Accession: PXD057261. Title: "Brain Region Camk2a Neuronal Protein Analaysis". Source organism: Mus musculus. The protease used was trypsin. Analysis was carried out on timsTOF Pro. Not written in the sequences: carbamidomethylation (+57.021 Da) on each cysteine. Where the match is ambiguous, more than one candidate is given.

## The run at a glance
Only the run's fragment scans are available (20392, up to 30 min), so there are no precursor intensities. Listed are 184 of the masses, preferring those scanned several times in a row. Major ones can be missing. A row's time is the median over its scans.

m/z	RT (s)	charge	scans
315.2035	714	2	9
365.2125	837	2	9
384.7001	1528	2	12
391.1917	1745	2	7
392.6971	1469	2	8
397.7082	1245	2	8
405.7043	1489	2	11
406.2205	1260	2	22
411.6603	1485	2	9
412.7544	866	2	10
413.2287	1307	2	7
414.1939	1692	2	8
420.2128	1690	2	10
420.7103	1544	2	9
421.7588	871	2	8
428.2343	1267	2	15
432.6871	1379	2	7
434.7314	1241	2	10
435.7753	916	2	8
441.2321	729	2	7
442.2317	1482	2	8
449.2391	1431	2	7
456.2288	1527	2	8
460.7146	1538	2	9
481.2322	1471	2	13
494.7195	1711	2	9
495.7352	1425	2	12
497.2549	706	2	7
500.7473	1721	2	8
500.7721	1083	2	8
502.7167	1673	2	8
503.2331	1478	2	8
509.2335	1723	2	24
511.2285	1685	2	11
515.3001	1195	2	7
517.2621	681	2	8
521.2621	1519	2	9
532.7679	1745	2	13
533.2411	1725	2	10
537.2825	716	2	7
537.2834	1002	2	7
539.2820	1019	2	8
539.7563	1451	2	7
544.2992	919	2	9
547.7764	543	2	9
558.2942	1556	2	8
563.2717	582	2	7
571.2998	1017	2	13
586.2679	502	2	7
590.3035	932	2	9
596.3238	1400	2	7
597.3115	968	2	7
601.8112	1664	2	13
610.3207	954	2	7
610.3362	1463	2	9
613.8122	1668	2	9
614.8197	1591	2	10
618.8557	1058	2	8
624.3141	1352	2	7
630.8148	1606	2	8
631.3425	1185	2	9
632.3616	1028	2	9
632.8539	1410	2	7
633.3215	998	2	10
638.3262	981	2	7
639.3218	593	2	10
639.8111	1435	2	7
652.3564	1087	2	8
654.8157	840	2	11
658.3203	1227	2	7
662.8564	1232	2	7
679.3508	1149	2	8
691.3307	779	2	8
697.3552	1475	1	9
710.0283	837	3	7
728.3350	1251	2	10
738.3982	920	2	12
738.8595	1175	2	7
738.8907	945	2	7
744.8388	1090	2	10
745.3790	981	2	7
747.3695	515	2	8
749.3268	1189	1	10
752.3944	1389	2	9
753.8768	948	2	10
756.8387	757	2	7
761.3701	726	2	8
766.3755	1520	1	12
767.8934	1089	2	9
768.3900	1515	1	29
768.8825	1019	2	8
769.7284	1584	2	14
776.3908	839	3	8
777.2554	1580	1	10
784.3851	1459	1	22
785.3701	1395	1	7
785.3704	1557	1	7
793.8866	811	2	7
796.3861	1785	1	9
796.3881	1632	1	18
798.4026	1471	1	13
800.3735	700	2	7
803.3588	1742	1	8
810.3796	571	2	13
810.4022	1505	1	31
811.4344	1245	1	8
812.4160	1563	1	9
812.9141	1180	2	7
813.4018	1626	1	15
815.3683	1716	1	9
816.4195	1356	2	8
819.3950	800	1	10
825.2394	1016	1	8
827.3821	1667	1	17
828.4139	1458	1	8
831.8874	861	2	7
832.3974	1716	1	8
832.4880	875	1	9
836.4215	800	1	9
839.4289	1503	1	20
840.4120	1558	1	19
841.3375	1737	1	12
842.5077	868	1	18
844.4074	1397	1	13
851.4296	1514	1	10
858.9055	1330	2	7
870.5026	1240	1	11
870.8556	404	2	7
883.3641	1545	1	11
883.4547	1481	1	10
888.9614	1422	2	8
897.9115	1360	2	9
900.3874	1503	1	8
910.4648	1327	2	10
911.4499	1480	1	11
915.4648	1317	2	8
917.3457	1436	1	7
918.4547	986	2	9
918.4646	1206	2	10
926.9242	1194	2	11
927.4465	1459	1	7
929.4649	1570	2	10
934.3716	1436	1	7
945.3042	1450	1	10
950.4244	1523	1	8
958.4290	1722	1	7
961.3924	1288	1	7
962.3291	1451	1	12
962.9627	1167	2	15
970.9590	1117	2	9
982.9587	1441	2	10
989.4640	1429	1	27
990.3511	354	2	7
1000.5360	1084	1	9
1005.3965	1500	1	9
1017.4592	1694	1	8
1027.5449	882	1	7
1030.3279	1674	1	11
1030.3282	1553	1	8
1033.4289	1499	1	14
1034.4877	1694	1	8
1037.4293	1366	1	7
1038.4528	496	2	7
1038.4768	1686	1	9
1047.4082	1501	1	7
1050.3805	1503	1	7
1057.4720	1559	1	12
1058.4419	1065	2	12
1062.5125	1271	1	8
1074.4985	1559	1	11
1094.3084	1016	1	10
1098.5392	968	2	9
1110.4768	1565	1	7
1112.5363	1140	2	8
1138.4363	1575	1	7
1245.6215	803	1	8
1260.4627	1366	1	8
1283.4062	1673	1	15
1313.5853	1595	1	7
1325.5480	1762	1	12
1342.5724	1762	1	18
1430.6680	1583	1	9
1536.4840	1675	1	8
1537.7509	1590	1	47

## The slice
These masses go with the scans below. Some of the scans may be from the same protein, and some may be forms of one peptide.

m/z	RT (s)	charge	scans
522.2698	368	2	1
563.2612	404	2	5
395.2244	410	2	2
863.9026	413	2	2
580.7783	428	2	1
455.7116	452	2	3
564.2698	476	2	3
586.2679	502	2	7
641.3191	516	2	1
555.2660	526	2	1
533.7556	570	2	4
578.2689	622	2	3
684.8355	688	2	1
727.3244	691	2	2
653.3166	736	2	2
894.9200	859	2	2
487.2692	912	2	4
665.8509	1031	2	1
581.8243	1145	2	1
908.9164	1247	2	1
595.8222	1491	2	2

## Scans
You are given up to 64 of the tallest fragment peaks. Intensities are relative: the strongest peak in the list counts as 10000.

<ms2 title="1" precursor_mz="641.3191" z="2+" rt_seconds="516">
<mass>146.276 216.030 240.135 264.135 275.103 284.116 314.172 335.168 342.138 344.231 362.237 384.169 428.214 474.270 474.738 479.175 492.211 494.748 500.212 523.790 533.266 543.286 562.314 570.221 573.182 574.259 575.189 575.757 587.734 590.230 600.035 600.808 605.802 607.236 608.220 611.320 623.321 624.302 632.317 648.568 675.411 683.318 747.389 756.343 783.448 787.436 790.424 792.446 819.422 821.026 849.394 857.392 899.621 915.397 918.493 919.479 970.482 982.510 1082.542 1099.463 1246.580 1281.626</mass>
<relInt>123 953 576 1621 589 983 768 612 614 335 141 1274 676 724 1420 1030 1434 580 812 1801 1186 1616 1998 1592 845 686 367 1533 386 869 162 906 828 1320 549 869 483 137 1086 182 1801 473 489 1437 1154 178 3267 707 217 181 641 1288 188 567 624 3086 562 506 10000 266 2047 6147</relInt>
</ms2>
Plausible peptides:
1. AQYEDIAQ[+0.9840]KSK: highly likely, 95%
Annotation:
314.17	int IAQ[+0.9840]
335.17	a3
344.23	y3-H2O
362.24	y3
492.21	b4
533.27	y9-NH3 2+
562.31	y5
605.80	y10 2+
607.24	b5
632.32	precursor-H2O 2+
675.41	y6
790.42	y7
919.48	y8
1082.54	y9
1281.63	precursor

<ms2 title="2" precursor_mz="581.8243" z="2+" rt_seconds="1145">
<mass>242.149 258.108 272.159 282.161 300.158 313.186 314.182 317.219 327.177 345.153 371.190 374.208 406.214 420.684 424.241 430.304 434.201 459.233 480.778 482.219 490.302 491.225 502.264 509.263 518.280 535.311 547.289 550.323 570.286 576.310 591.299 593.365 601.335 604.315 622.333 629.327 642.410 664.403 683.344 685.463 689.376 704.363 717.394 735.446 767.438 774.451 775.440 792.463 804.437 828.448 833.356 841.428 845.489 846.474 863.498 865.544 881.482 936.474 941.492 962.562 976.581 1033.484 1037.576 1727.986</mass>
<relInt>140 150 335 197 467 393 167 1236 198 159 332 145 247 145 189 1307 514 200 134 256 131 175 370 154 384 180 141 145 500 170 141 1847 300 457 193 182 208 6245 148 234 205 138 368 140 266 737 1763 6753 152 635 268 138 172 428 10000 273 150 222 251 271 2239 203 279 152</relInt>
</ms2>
Plausible peptides:
1. GEIAQAYIGLK: almost certain, 99%
Annotation:
272.16	a3
300.16	b3
313.19	int IAQ
317.22	y3
371.19	b4
430.30	y4
434.20	int AQAY
482.22	b5-NH3
570.29	b6
593.37	y5
664.40	y6
775.44	y7-NH3
792.46	y7
846.47	y8-NH3
863.50	y8
976.58	y9

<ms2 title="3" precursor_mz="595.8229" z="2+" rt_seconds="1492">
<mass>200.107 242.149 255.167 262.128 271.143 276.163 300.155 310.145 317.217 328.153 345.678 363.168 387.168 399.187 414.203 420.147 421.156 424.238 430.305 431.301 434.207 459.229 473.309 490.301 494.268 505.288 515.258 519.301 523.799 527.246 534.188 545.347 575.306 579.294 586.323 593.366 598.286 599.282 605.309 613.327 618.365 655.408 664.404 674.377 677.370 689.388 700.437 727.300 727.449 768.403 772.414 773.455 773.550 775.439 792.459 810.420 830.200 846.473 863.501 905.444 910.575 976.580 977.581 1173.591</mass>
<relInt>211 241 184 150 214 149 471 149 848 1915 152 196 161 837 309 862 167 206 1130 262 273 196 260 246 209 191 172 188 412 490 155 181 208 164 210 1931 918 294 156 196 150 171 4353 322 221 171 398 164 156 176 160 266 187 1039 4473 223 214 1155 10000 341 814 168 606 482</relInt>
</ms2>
Against scan 2, the neutral mass is about 28.00 Da heavier. Shared peaks include scan 2's y3, y4, y5, y6, y7, y8 and y9. Moved by the same mass: scan 2's b3 to 328.15, b4 to 399.19, b6 to 598.29.
Plausible peptides:
1. [+27.9949]-GEIAQAYIGLK: highly likely, 85%
Annotation:
300.16	a3
310.15	b3-H2O
317.22	y3
328.15	b3
363.17	int QAY
399.19	b4
430.31	y4
434.21	int AQAY
527.25	b5
593.37	y5
598.29	b6
664.40	y6
775.44	y7-NH3
792.46	y7
846.47	y8-NH3
863.50	y8
976.58	y9

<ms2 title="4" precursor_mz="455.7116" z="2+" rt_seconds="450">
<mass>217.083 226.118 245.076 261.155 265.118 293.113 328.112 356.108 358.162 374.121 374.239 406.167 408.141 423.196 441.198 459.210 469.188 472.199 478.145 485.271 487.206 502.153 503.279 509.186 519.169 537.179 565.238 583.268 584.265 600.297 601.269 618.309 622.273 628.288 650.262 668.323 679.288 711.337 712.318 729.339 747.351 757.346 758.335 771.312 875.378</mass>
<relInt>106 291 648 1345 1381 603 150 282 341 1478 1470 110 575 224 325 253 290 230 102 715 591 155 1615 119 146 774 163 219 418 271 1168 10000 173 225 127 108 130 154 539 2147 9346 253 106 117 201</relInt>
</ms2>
Plausible peptides:
1. YEDEINK: almost certain, 99%
Annotation:
217.08	int ED-CO
245.08	int ED
261.16	y2
265.12	a2
293.11	b2
356.11	int EDE-H2O
358.16	int DEI
374.12	int EDE
374.24	y3
408.14	b3
472.20	int DEIN
485.27	y4-H2O
487.21	int EDEI
503.28	y4
509.19	a4
519.17	b4-H2O
537.18	b4
600.30	y5-H2O
618.31	y5
622.27	a5
650.26	b5
729.34	y6-H2O
747.35	y6

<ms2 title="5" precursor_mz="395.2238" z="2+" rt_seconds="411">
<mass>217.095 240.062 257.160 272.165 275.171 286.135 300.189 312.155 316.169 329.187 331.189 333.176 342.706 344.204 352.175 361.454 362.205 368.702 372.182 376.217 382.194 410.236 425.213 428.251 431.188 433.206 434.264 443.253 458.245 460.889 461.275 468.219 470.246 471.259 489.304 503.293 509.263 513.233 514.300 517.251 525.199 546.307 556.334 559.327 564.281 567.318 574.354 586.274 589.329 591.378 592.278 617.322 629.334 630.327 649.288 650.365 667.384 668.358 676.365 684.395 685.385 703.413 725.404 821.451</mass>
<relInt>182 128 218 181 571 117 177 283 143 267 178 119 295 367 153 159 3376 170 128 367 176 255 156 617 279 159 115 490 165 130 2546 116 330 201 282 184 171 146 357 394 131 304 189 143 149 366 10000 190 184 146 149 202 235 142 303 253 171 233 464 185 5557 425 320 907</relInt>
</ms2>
Plausible peptides:
1. SQLVSQK: highly likely, 90%
Annotation:
257.16	y2-H2O
275.17	y2
312.16	b3-NH3
329.19	b3
342.71	y6-H2O 2+
362.21	y3
410.24	b4-H2O
428.25	b4
443.25	y4-H2O
461.28	y4
574.35	y5
684.40	y6-H2O
685.39	y6-NH3

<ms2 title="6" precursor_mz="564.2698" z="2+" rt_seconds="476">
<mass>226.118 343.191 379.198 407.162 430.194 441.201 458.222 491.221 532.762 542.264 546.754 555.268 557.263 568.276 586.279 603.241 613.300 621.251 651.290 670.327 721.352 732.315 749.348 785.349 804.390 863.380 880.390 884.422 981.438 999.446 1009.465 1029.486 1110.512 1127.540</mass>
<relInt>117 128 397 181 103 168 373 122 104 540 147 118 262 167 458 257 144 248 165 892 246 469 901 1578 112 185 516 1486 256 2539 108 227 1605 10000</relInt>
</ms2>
Plausible peptides:
1. KDVDGAYMTK: almost certain, 99%
Annotation:
226.12	b2-H2O
343.19	b3
379.20	y3
441.20	b4-NH3
458.22	b4
491.22	b9 2+
542.26	y4
555.27	precursor-H2O 2+
568.28	b6-H2O
586.28	b6
613.30	y5
670.33	y6
721.35	a7
732.32	b7-NH3
749.35	b7
785.35	y7
880.39	b8
884.42	y8
981.44	b9
999.45	y9
1127.54	precursor

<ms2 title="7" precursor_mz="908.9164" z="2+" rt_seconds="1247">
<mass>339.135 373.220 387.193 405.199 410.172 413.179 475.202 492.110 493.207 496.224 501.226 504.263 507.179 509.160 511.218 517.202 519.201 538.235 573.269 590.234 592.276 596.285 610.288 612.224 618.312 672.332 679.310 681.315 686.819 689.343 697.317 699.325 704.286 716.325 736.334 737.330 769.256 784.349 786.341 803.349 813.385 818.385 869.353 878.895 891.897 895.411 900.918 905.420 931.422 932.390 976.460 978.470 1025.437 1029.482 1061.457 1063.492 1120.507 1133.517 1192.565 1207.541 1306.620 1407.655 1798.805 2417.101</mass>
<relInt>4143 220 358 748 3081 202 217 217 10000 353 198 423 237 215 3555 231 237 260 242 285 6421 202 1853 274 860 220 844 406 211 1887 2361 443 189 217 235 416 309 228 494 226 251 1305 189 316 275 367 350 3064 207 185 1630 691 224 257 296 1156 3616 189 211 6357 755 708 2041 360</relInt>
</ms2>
Plausible peptides:
1. [+27.9949]-YFATVSGSASEANVEEK: highly likely, 90%
Annotation:
339.14	b2
387.19	y3-H2O
405.20	y3
410.17	b3
493.21	b4-H2O
504.26	y4
511.22	b4
592.28	b5-H2O
610.29	b5
618.31	y5
672.33	y6-NH3
679.31	b6-H2O
689.34	y6
697.32	b6
736.33	b7-H2O
813.39	y16 2+
818.39	y7
905.42	y8
976.46	y9
1063.49	y10
1120.51	y11
1207.54	y12
1306.62	y13
1407.66	y14

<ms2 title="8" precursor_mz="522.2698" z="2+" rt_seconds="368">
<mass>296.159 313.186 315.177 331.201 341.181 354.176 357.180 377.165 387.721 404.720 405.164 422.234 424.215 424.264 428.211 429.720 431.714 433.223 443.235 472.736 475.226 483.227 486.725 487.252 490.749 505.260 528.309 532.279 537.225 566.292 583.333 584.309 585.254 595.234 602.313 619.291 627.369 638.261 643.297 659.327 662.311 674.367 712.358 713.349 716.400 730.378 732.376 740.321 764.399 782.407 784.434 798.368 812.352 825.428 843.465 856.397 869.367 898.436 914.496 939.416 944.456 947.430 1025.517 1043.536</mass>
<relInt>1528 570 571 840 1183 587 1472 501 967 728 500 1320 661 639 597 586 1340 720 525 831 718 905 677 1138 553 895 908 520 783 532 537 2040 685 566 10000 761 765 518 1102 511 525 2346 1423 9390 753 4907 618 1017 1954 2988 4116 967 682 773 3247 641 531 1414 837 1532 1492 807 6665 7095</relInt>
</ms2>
Plausible peptides:
1. EAIQPKDDK: almost certain, 99%
Annotation:
296.16	b3-H2O
313.19	int AIQ
341.18	int PKD
357.18	y6-NH3 2+
377.17	y3
422.23	y7 2+
424.22	b4-H2O
487.25	y4-H2O
505.26	y4
584.31	y5-H2O
602.31	y5
712.36	y6-H2O
713.35	y6-NH3
730.38	y6
764.40	b7-H2O
782.41	b7
843.47	y7
914.50	y8
1043.54	precursor

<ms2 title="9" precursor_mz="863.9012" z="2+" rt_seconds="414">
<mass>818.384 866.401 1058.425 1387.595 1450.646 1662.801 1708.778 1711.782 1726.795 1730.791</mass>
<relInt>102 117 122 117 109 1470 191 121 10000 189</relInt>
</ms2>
Plausible peptides:
1. IVEQAKEM[+15.9949]TETM[+15.9949]ER: about even, 60%
Annotation:
1058.43	y8
1450.65	y12-CH4SO
1726.80	precursor

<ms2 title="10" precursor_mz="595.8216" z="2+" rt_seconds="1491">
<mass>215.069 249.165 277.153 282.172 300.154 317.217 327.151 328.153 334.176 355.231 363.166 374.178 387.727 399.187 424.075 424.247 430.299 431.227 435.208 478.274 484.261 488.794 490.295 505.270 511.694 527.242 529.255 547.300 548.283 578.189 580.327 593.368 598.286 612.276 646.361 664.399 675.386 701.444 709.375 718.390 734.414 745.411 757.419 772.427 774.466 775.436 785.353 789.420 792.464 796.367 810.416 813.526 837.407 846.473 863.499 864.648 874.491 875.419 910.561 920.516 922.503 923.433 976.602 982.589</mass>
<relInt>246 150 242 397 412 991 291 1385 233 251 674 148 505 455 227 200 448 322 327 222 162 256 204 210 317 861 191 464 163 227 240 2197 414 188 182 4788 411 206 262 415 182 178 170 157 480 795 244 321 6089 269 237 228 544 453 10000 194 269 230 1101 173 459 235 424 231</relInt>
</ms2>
Same precursor as scan 3 and at about the same time. The peaks in common include scan 3's b6, y3, y4, y5, y6, y7, y8 and y9.
Plausible peptides:
1. [+27.9949]-GEIAQAYIGLK: highly likely, 90%
Annotation:
215.07	b2
277.15	int YI
300.15	a3
317.22	y3
328.15	b3
334.18	int YIG
363.17	int QAY
399.19	b4
430.30	y4
488.79	y9 2+
527.24	b5
593.37	y5
598.29	b6
664.40	y6
775.44	y7-NH3
792.46	y7
846.47	y8-NH3
863.50	y8
976.60	y9

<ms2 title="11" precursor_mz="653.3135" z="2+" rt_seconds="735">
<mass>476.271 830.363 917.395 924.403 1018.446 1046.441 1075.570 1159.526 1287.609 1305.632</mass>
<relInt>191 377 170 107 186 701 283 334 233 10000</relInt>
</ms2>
Plausible peptides:
1. [+27.9949]-SDQSRLDSELK: more likely than not, 80%
2. S[+27.9949]DQSRLDSELK: less likely, 5%
The peaks do not settle the modification site.
Annotation (top candidate):
476.27	y4
830.36	b7
917.40	b8
1018.45	a9
1046.44	b9
1075.57	y9
1159.53	b10
1305.63	precursor

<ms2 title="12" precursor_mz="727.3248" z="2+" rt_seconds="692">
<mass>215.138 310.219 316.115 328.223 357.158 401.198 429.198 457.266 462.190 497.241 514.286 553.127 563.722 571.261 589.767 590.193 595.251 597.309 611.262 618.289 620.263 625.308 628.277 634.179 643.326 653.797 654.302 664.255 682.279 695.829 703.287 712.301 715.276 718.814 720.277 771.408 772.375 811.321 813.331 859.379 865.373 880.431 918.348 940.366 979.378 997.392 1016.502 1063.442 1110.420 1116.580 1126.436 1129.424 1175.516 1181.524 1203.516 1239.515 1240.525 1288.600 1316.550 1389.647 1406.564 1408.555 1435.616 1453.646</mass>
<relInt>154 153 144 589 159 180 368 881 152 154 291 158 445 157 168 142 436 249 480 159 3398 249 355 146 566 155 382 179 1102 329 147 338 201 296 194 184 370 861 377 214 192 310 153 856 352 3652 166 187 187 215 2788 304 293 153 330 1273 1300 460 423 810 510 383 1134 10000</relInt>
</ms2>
Plausible peptides:
1. TLLEGEESRM[+15.9949]SGE: almost certain, 99%
Annotation:
215.14	b2
316.12	int EGE
328.22	b3
429.20	int LEGE
457.27	b4
514.29	b5
563.72	y10 2+
595.25	y5
611.26	y11-H2O 2+
620.26	y11 2+
625.31	b6-H2O
643.33	b6
653.80	b12 2+
682.28	y6
718.81	precursor-NH3 2+
772.38	b7
811.32	y7
940.37	y8
979.38	y9-H2O
997.39	y9
1126.44	y10
1175.52	y11-CH4SO
1239.52	y11
1240.53	y11 13C
1288.60	b12-H2O
1453.65	precursor

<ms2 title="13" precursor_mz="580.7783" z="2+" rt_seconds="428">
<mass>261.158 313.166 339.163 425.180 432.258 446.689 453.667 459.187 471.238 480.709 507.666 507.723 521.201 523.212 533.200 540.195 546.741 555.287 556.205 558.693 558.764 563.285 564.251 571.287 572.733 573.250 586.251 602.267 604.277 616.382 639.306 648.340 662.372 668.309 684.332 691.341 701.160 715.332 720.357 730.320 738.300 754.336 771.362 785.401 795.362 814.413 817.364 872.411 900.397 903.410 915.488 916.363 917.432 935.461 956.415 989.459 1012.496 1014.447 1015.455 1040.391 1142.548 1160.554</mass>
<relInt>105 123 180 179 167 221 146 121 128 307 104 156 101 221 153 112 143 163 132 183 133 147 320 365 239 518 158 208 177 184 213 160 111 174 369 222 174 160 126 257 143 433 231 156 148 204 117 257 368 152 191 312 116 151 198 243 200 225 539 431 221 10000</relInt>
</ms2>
Plausible peptides: no peptide assigned

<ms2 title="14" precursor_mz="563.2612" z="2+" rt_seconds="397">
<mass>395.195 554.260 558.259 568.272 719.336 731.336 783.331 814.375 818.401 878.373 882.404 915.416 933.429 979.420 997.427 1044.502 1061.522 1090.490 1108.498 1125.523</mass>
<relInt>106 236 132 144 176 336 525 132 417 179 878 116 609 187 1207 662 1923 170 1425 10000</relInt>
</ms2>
Relative to scan 6, this peptide measures about 2.02 Da lighter. Shifted by that mass: that scan's b8 to 878.37, b9 to 979.42, y7 to 783.33, y8 to 882.40, y9 to 997.43.
Plausible peptides:
1. KDVD[-18.0106]GAYM[+15.9949]TK: highly likely, 85%
Annotation:
395.20	y3
554.26	precursor-H2O 2+
558.26	y4
568.27	b6
719.34	y7-CH4SO
731.34	b7
783.33	y7
814.38	b8-CH4SO
818.40	y8-CH4SO
878.37	b8
882.40	y8
915.42	b9-CH4SO
933.43	y9-CH4SO
979.42	b9
997.43	y9
1125.52	precursor

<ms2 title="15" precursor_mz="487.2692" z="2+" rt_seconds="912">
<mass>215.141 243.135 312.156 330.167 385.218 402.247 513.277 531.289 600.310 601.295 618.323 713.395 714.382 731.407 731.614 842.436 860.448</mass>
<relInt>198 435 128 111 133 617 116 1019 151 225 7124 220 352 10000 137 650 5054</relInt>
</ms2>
Plausible peptides:
1. IEISELNR: almost certain, 99%
Annotation:
215.14	a2
243.14	b2
312.16	int EIS-H2O
330.17	int EIS
385.22	y3-NH3
402.25	y3
513.28	y4-H2O
531.29	y4
600.31	y5-H2O
601.30	y5-NH3
618.32	y5
713.40	y6-H2O
714.38	y6-NH3
731.41	y6
842.44	y7-H2O
860.45	y7

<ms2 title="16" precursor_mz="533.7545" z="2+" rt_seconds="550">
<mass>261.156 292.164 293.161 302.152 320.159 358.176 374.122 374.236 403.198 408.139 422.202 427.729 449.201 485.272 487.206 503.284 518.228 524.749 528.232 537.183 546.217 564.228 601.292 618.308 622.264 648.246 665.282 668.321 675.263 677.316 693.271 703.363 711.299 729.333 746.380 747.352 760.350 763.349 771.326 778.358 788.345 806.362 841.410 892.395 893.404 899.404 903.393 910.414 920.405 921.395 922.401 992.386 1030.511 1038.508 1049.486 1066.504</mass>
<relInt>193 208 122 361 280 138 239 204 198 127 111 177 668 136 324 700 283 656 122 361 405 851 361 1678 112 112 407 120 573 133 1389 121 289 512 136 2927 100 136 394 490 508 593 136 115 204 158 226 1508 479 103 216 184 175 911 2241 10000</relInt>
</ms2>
Against scan 4, this peptide measures about 156.09 Da heavier. The peaks in common include scan 4's y2, y3, y4, y5 and y6. Shifted by that mass: scan 4's b2 to 449.20 (b3 here), b3 to 564.23 (b4 here), b4 to 693.27 (b5 here), b5 to 806.36 (b6 here).
Plausible peptides:
1. [+27.9949]-KYEDEINK: highly likely, 90%
Annotation:
261.16	y2
292.16	a2
302.15	b2-H2O
320.16	b2
374.24	y3
408.14	int YED
449.20	b3
485.27	y4-H2O
487.21	int EDEI
503.28	y4
524.75	precursor-H2O 2+
537.18	int YEDE
546.22	b4-H2O
564.23	b4
601.29	y5-NH3
618.31	y5
675.26	b5-H2O
693.27	b5
729.33	y6-H2O
747.35	y6
778.36	a6
788.35	b6-H2O
806.36	b6
892.40	y7-H2O
910.41	y7
920.41	b7
1066.50	precursor

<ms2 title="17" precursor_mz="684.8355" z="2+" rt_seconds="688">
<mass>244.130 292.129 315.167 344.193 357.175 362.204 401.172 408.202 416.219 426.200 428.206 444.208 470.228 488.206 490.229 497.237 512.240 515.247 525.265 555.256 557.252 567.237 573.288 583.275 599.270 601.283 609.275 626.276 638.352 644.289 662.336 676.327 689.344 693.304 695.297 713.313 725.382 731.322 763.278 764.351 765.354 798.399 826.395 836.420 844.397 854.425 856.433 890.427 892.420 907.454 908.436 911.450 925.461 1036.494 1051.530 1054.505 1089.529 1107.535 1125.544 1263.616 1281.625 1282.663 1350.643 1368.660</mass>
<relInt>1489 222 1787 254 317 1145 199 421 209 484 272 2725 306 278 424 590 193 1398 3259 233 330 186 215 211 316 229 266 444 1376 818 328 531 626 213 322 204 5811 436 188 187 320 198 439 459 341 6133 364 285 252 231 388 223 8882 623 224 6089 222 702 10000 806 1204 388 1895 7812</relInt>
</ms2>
Plausible peptides:
1. SK[+27.9949]AEAESLYQSK: more likely than not, 65%
2. [+27.9949]-SKAEAESLYQSK: less likely, 25%
The peaks do not settle the modification site.
Annotation (top candidate):
244.13	b2
292.13	int YQ
315.17	b3
344.19	y3-H2O
357.18	int K[+27.9949]AE
362.20	y3
426.20	b4-H2O
444.21	b4
497.24	b5-H2O
515.25	b5
525.27	y4
626.28	b6-H2O
638.35	y5
644.29	b6
676.33	precursor-NH3 2+
713.31	b7-H2O
725.38	y6
731.32	b7
826.40	b8-H2O
836.42	y7-H2O
844.40	b8
854.43	y7
907.45	y8-H2O
908.44	y8-NH3
925.46	y8
1036.49	y9-H2O
1054.51	y9
1107.54	y10-H2O
1125.54	y10
1263.62	y11-H2O
1281.63	y11
1368.66	precursor

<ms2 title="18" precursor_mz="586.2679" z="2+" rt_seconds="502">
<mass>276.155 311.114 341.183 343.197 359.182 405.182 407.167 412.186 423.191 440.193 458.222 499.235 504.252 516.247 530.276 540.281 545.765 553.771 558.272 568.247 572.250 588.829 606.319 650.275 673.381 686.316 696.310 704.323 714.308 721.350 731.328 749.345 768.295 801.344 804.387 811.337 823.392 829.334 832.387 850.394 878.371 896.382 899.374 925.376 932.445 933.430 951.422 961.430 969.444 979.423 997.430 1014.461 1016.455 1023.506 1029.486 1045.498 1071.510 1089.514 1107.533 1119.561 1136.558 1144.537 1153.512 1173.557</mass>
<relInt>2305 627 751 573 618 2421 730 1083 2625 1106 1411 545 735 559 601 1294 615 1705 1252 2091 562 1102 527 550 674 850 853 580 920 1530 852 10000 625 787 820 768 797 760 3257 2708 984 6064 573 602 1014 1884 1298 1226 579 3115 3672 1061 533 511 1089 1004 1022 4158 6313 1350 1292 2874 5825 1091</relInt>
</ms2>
Plausible peptides: no peptide assigned

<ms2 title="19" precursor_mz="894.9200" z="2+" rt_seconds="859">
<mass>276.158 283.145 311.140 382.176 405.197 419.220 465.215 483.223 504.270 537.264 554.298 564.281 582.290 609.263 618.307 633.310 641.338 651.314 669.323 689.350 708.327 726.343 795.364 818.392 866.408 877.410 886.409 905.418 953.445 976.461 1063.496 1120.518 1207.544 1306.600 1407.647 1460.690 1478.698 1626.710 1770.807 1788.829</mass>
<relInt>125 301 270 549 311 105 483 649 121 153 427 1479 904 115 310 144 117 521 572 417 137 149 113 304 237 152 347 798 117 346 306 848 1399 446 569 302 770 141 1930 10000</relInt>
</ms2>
Compared with scan 7, this peptide measures about 27.99 Da lighter. Recurring here: that scan's y7, y8, y9, y10, y11, y12, y13 and y14. Shifted by that mass: scan 7's b2 to 311.14, b3 to 382.18, b4 to 483.22, b5 to 582.29, b6 to 669.32.
Plausible peptides:
1. YFATVSGSASEANVEEK: almost certain, 99%
Annotation:
276.16	y2
283.15	a2
311.14	b2
382.18	b3
405.20	y3
465.22	b4-H2O
483.22	b4
504.27	y4
554.30	a5
564.28	b5-H2O
582.29	b5
618.31	y5
651.31	b6-H2O
669.32	b6
689.35	y6
708.33	b7-H2O
726.34	b7
795.36	b8-H2O
818.39	y7
866.41	b9-H2O
886.41	precursor-NH3 2+
905.42	y8
953.45	b10-H2O
976.46	y9
1063.50	y10
1120.52	y11
1207.54	y12
1306.60	y13
1407.65	y14
1460.69	y15-H2O
1478.70	y15
1788.83	precursor

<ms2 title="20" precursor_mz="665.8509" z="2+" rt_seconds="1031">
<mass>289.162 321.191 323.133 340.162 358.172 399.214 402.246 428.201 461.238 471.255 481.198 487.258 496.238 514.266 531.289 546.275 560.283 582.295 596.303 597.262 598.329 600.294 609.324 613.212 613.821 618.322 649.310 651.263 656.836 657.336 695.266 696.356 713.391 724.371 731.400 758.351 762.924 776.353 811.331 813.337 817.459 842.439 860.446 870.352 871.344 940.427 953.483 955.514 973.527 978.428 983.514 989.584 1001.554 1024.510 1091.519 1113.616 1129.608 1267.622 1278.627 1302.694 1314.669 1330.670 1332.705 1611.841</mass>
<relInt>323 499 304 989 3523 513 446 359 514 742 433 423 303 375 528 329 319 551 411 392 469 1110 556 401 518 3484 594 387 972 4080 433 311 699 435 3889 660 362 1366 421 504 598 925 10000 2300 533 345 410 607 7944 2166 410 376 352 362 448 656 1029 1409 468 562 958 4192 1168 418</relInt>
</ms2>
Relative to scan 15, the neutral mass is about 357.16 Da heavier. The peaks in common include scan 15's y3, y4, y5, y6 and y7. Moved by the same mass: that scan's b2 to 600.29 (b5 here).
Plausible peptides:
1. NSK[+27.9949]IEISELNR: about even, 55%
2. [+27.9949]-NSKIEISELNR: less likely, 30%
The peaks do not settle the modification site.
Annotation (top candidate):
289.16	y2
340.16	b3-H2O
358.17	b3
402.25	y3
471.26	b4
514.27	y4-NH3
531.29	y4
582.30	b5-H2O
600.29	b5
618.32	y5
656.84	precursor-H2O 2+
657.34	precursor-NH3 2+
696.36	b6-NH3
713.39	b6
731.40	y6
842.44	y7-H2O
860.45	y7
955.51	y8-H2O
973.53	y8
1129.61	y9

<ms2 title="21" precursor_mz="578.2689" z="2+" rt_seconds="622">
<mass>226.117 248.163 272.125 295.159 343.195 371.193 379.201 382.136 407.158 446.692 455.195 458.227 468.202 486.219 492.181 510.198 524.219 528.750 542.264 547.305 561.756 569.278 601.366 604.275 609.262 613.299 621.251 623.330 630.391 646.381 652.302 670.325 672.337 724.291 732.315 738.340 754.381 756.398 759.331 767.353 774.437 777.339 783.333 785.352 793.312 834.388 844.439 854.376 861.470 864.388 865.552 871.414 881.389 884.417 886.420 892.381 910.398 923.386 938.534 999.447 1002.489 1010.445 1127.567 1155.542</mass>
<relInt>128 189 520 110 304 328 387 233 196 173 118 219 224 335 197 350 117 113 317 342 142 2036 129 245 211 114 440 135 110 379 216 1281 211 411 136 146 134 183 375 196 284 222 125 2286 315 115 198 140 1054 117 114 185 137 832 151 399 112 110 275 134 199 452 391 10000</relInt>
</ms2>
Against scan 6, the neutral mass is about 28.00 Da heavier. Shared peaks include that scan's y3, y4, y5, y6, y7, y8 and y9. Moved by the same mass: that scan's b3 to 371.19, b4 to 486.22, b7 to 777.34.
Plausible peptides:
1. [+27.9949]-KDVDGAYMTK: more likely than not, 75%
2. K[+27.9949]DVDGAYMTK: less likely, 15%
The peaks do not settle the modification site.
Annotation (top candidate):
248.16	y2
272.13	b2
343.20	a3
371.19	b3
379.20	y3
407.16	int DGAY
458.23	a4
468.20	b4-H2O
486.22	b4
542.26	y4
613.30	y5
670.33	y6
759.33	b7-H2O
777.34	b7
785.35	y7
884.42	y8
999.45	y9
1155.54	precursor

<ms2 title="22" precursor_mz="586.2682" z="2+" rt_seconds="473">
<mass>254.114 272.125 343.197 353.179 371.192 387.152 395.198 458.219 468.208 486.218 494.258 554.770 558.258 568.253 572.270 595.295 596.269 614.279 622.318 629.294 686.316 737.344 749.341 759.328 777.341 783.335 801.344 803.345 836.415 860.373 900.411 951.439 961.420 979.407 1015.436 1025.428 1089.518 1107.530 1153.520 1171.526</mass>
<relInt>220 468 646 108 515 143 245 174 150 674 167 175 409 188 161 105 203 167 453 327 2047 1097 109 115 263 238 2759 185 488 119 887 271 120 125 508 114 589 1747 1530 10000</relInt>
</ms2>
Relative to scan 14, this peptide measures about 46.01 Da heavier. Shared peaks include scan 14's y3 and y4. Shifted by that mass: scan 14's b6 to 614.28, b7 to 777.34, b9 to 1025.43.
Plausible peptides:
1. [+27.9949]-KDVDGAYM[+15.9949]TK: highly likely, 90%
Annotation:
254.11	b2-H2O
272.13	b2
343.20	a3
353.18	b3-H2O
371.19	b3
387.15	int DVDG
395.20	y3
468.21	b4-H2O
486.22	b4
494.26	y4-CH4SO
558.26	y4
596.27	b6-H2O
614.28	b6
622.32	y6-CH4SO
629.29	y5
686.32	y6
737.34	y7-CH4SO
749.34	a7
759.33	b7-H2O
777.34	b7
783.34	y7-H2O
801.34	y7
836.42	y8-CH4SO
860.37	b8-CH4SO
900.41	y8
951.44	y9-CH4SO
961.42	b9-CH4SO
1015.44	y9
1025.43	b9
1171.53	precursor

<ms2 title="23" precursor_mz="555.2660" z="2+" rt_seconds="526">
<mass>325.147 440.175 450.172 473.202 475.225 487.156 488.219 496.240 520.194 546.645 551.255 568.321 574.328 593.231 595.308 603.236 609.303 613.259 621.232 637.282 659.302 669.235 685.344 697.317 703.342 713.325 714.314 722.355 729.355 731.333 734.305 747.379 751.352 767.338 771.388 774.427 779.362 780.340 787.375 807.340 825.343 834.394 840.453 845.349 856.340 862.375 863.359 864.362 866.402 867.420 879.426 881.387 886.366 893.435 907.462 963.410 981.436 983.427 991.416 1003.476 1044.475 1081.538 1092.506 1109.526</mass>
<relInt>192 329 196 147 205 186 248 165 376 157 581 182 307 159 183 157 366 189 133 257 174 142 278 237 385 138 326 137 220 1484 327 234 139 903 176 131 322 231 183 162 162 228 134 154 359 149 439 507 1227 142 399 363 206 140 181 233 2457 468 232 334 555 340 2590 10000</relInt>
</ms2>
Relative to scan 14, the neutral mass is about 15.99 Da lighter. Shared peaks include scan 14's b7. Shifted by that mass: scan 14's b8 to 862.38, b9 to 963.41, y7 to 767.34, y8 to 866.40, y9 to 981.44.
Plausible peptides:
1. KDVD[-18.0106]GAYMTK: highly likely, 85%
Annotation:
325.15	int VD[-18.0106]GA
473.20	b9-H2O 2+
703.34	a7
713.33	b7-H2O
714.31	b7-NH3
731.33	b7
767.34	y7
845.35	b8-NH3
862.38	b8
866.40	y8
963.41	b9
981.44	y9
1109.53	precursor

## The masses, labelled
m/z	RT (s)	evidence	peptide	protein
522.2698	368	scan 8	EAIQPKDDK	Myo5a
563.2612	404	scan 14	KDVD[-18.0106]GAYM[+15.9949]TK	KRT1 of Homo sapiens (or a close relative), a contaminant
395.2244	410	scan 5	SQLVSQK	Myo5a
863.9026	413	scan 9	IVEQAKEM[+15.9949]TETM[+15.9949]ER (uncertain)	Myo5a, if the peptide is right
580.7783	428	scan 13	unassigned	-
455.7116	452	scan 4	YEDEINK	KRT1 of Homo sapiens (or a close relative), a contaminant
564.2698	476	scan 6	KDVDGAYMTK	KRT1 of Homo sapiens (or a close relative), a contaminant
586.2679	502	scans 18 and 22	[+27.9949]-KDVDGAYM[+15.9949]TK	KRT1 of Homo sapiens (or a close relative), a contaminant
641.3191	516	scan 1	AQYEDIAQ[+0.9840]KSK	KRT1 of Homo sapiens (or a close relative), a contaminant
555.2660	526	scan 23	KDVD[-18.0106]GAYMTK	KRT1 of Homo sapiens (or a close relative), a contaminant
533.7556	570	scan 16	[+27.9949]-KYEDEINK	KRT1 of Homo sapiens (or a close relative), a contaminant
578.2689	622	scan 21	[+27.9949]-KDVDGAYMTK (site uncertain)	KRT1 of Homo sapiens (or a close relative), a contaminant
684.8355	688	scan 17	SK[+27.9949]AEAESLYQSK (site uncertain)	KRT1 of Homo sapiens (or a close relative), a contaminant
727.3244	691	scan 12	TLLEGEESRM[+15.9949]SGE	KRT1 of Homo sapiens (or a close relative), a contaminant
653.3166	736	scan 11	[+27.9949]-SDQSRLDSELK (site uncertain)	KRT1 of Homo sapiens (or a close relative), a contaminant
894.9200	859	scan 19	YFATVSGSASEANVEEK	Myo5a
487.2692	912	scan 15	IEISELNR	KRT1 of Homo sapiens (or a close relative), a contaminant
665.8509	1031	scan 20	NSK[+27.9949]IEISELNR (site uncertain)	KRT1 of Homo sapiens (or a close relative), a contaminant
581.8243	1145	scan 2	GEIAQAYIGLK	Myo5a
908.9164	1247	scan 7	[+27.9949]-YFATVSGSASEANVEEK	Myo5a
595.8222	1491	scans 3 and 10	[+27.9949]-GEIAQAYIGLK	Myo5a

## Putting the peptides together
- Scans 1, 4, 6, 11, 12, 14, 15, 16, 17, 20, 21, 22 and 23: 9 peptides of Keratin, type II cytoskeletal 1 (KRT1, P04264, Homo sapiens), a common contaminant. These scans cover residues 247-257, 269-276, 289-298, 356-376, 393-403 and 484-496 of its 644 residues. 2 of the peptides could also come from a close relative.
- Scans 2, 3, 5, 7, 8, 10 and 19: 4 peptides of Unconventional myosin-Va (Myo5a, Q99104). These scans cover residues 179-195, 1271-1286 and 1306-1316 of its 1853 residues. Scan 9 may belong here too.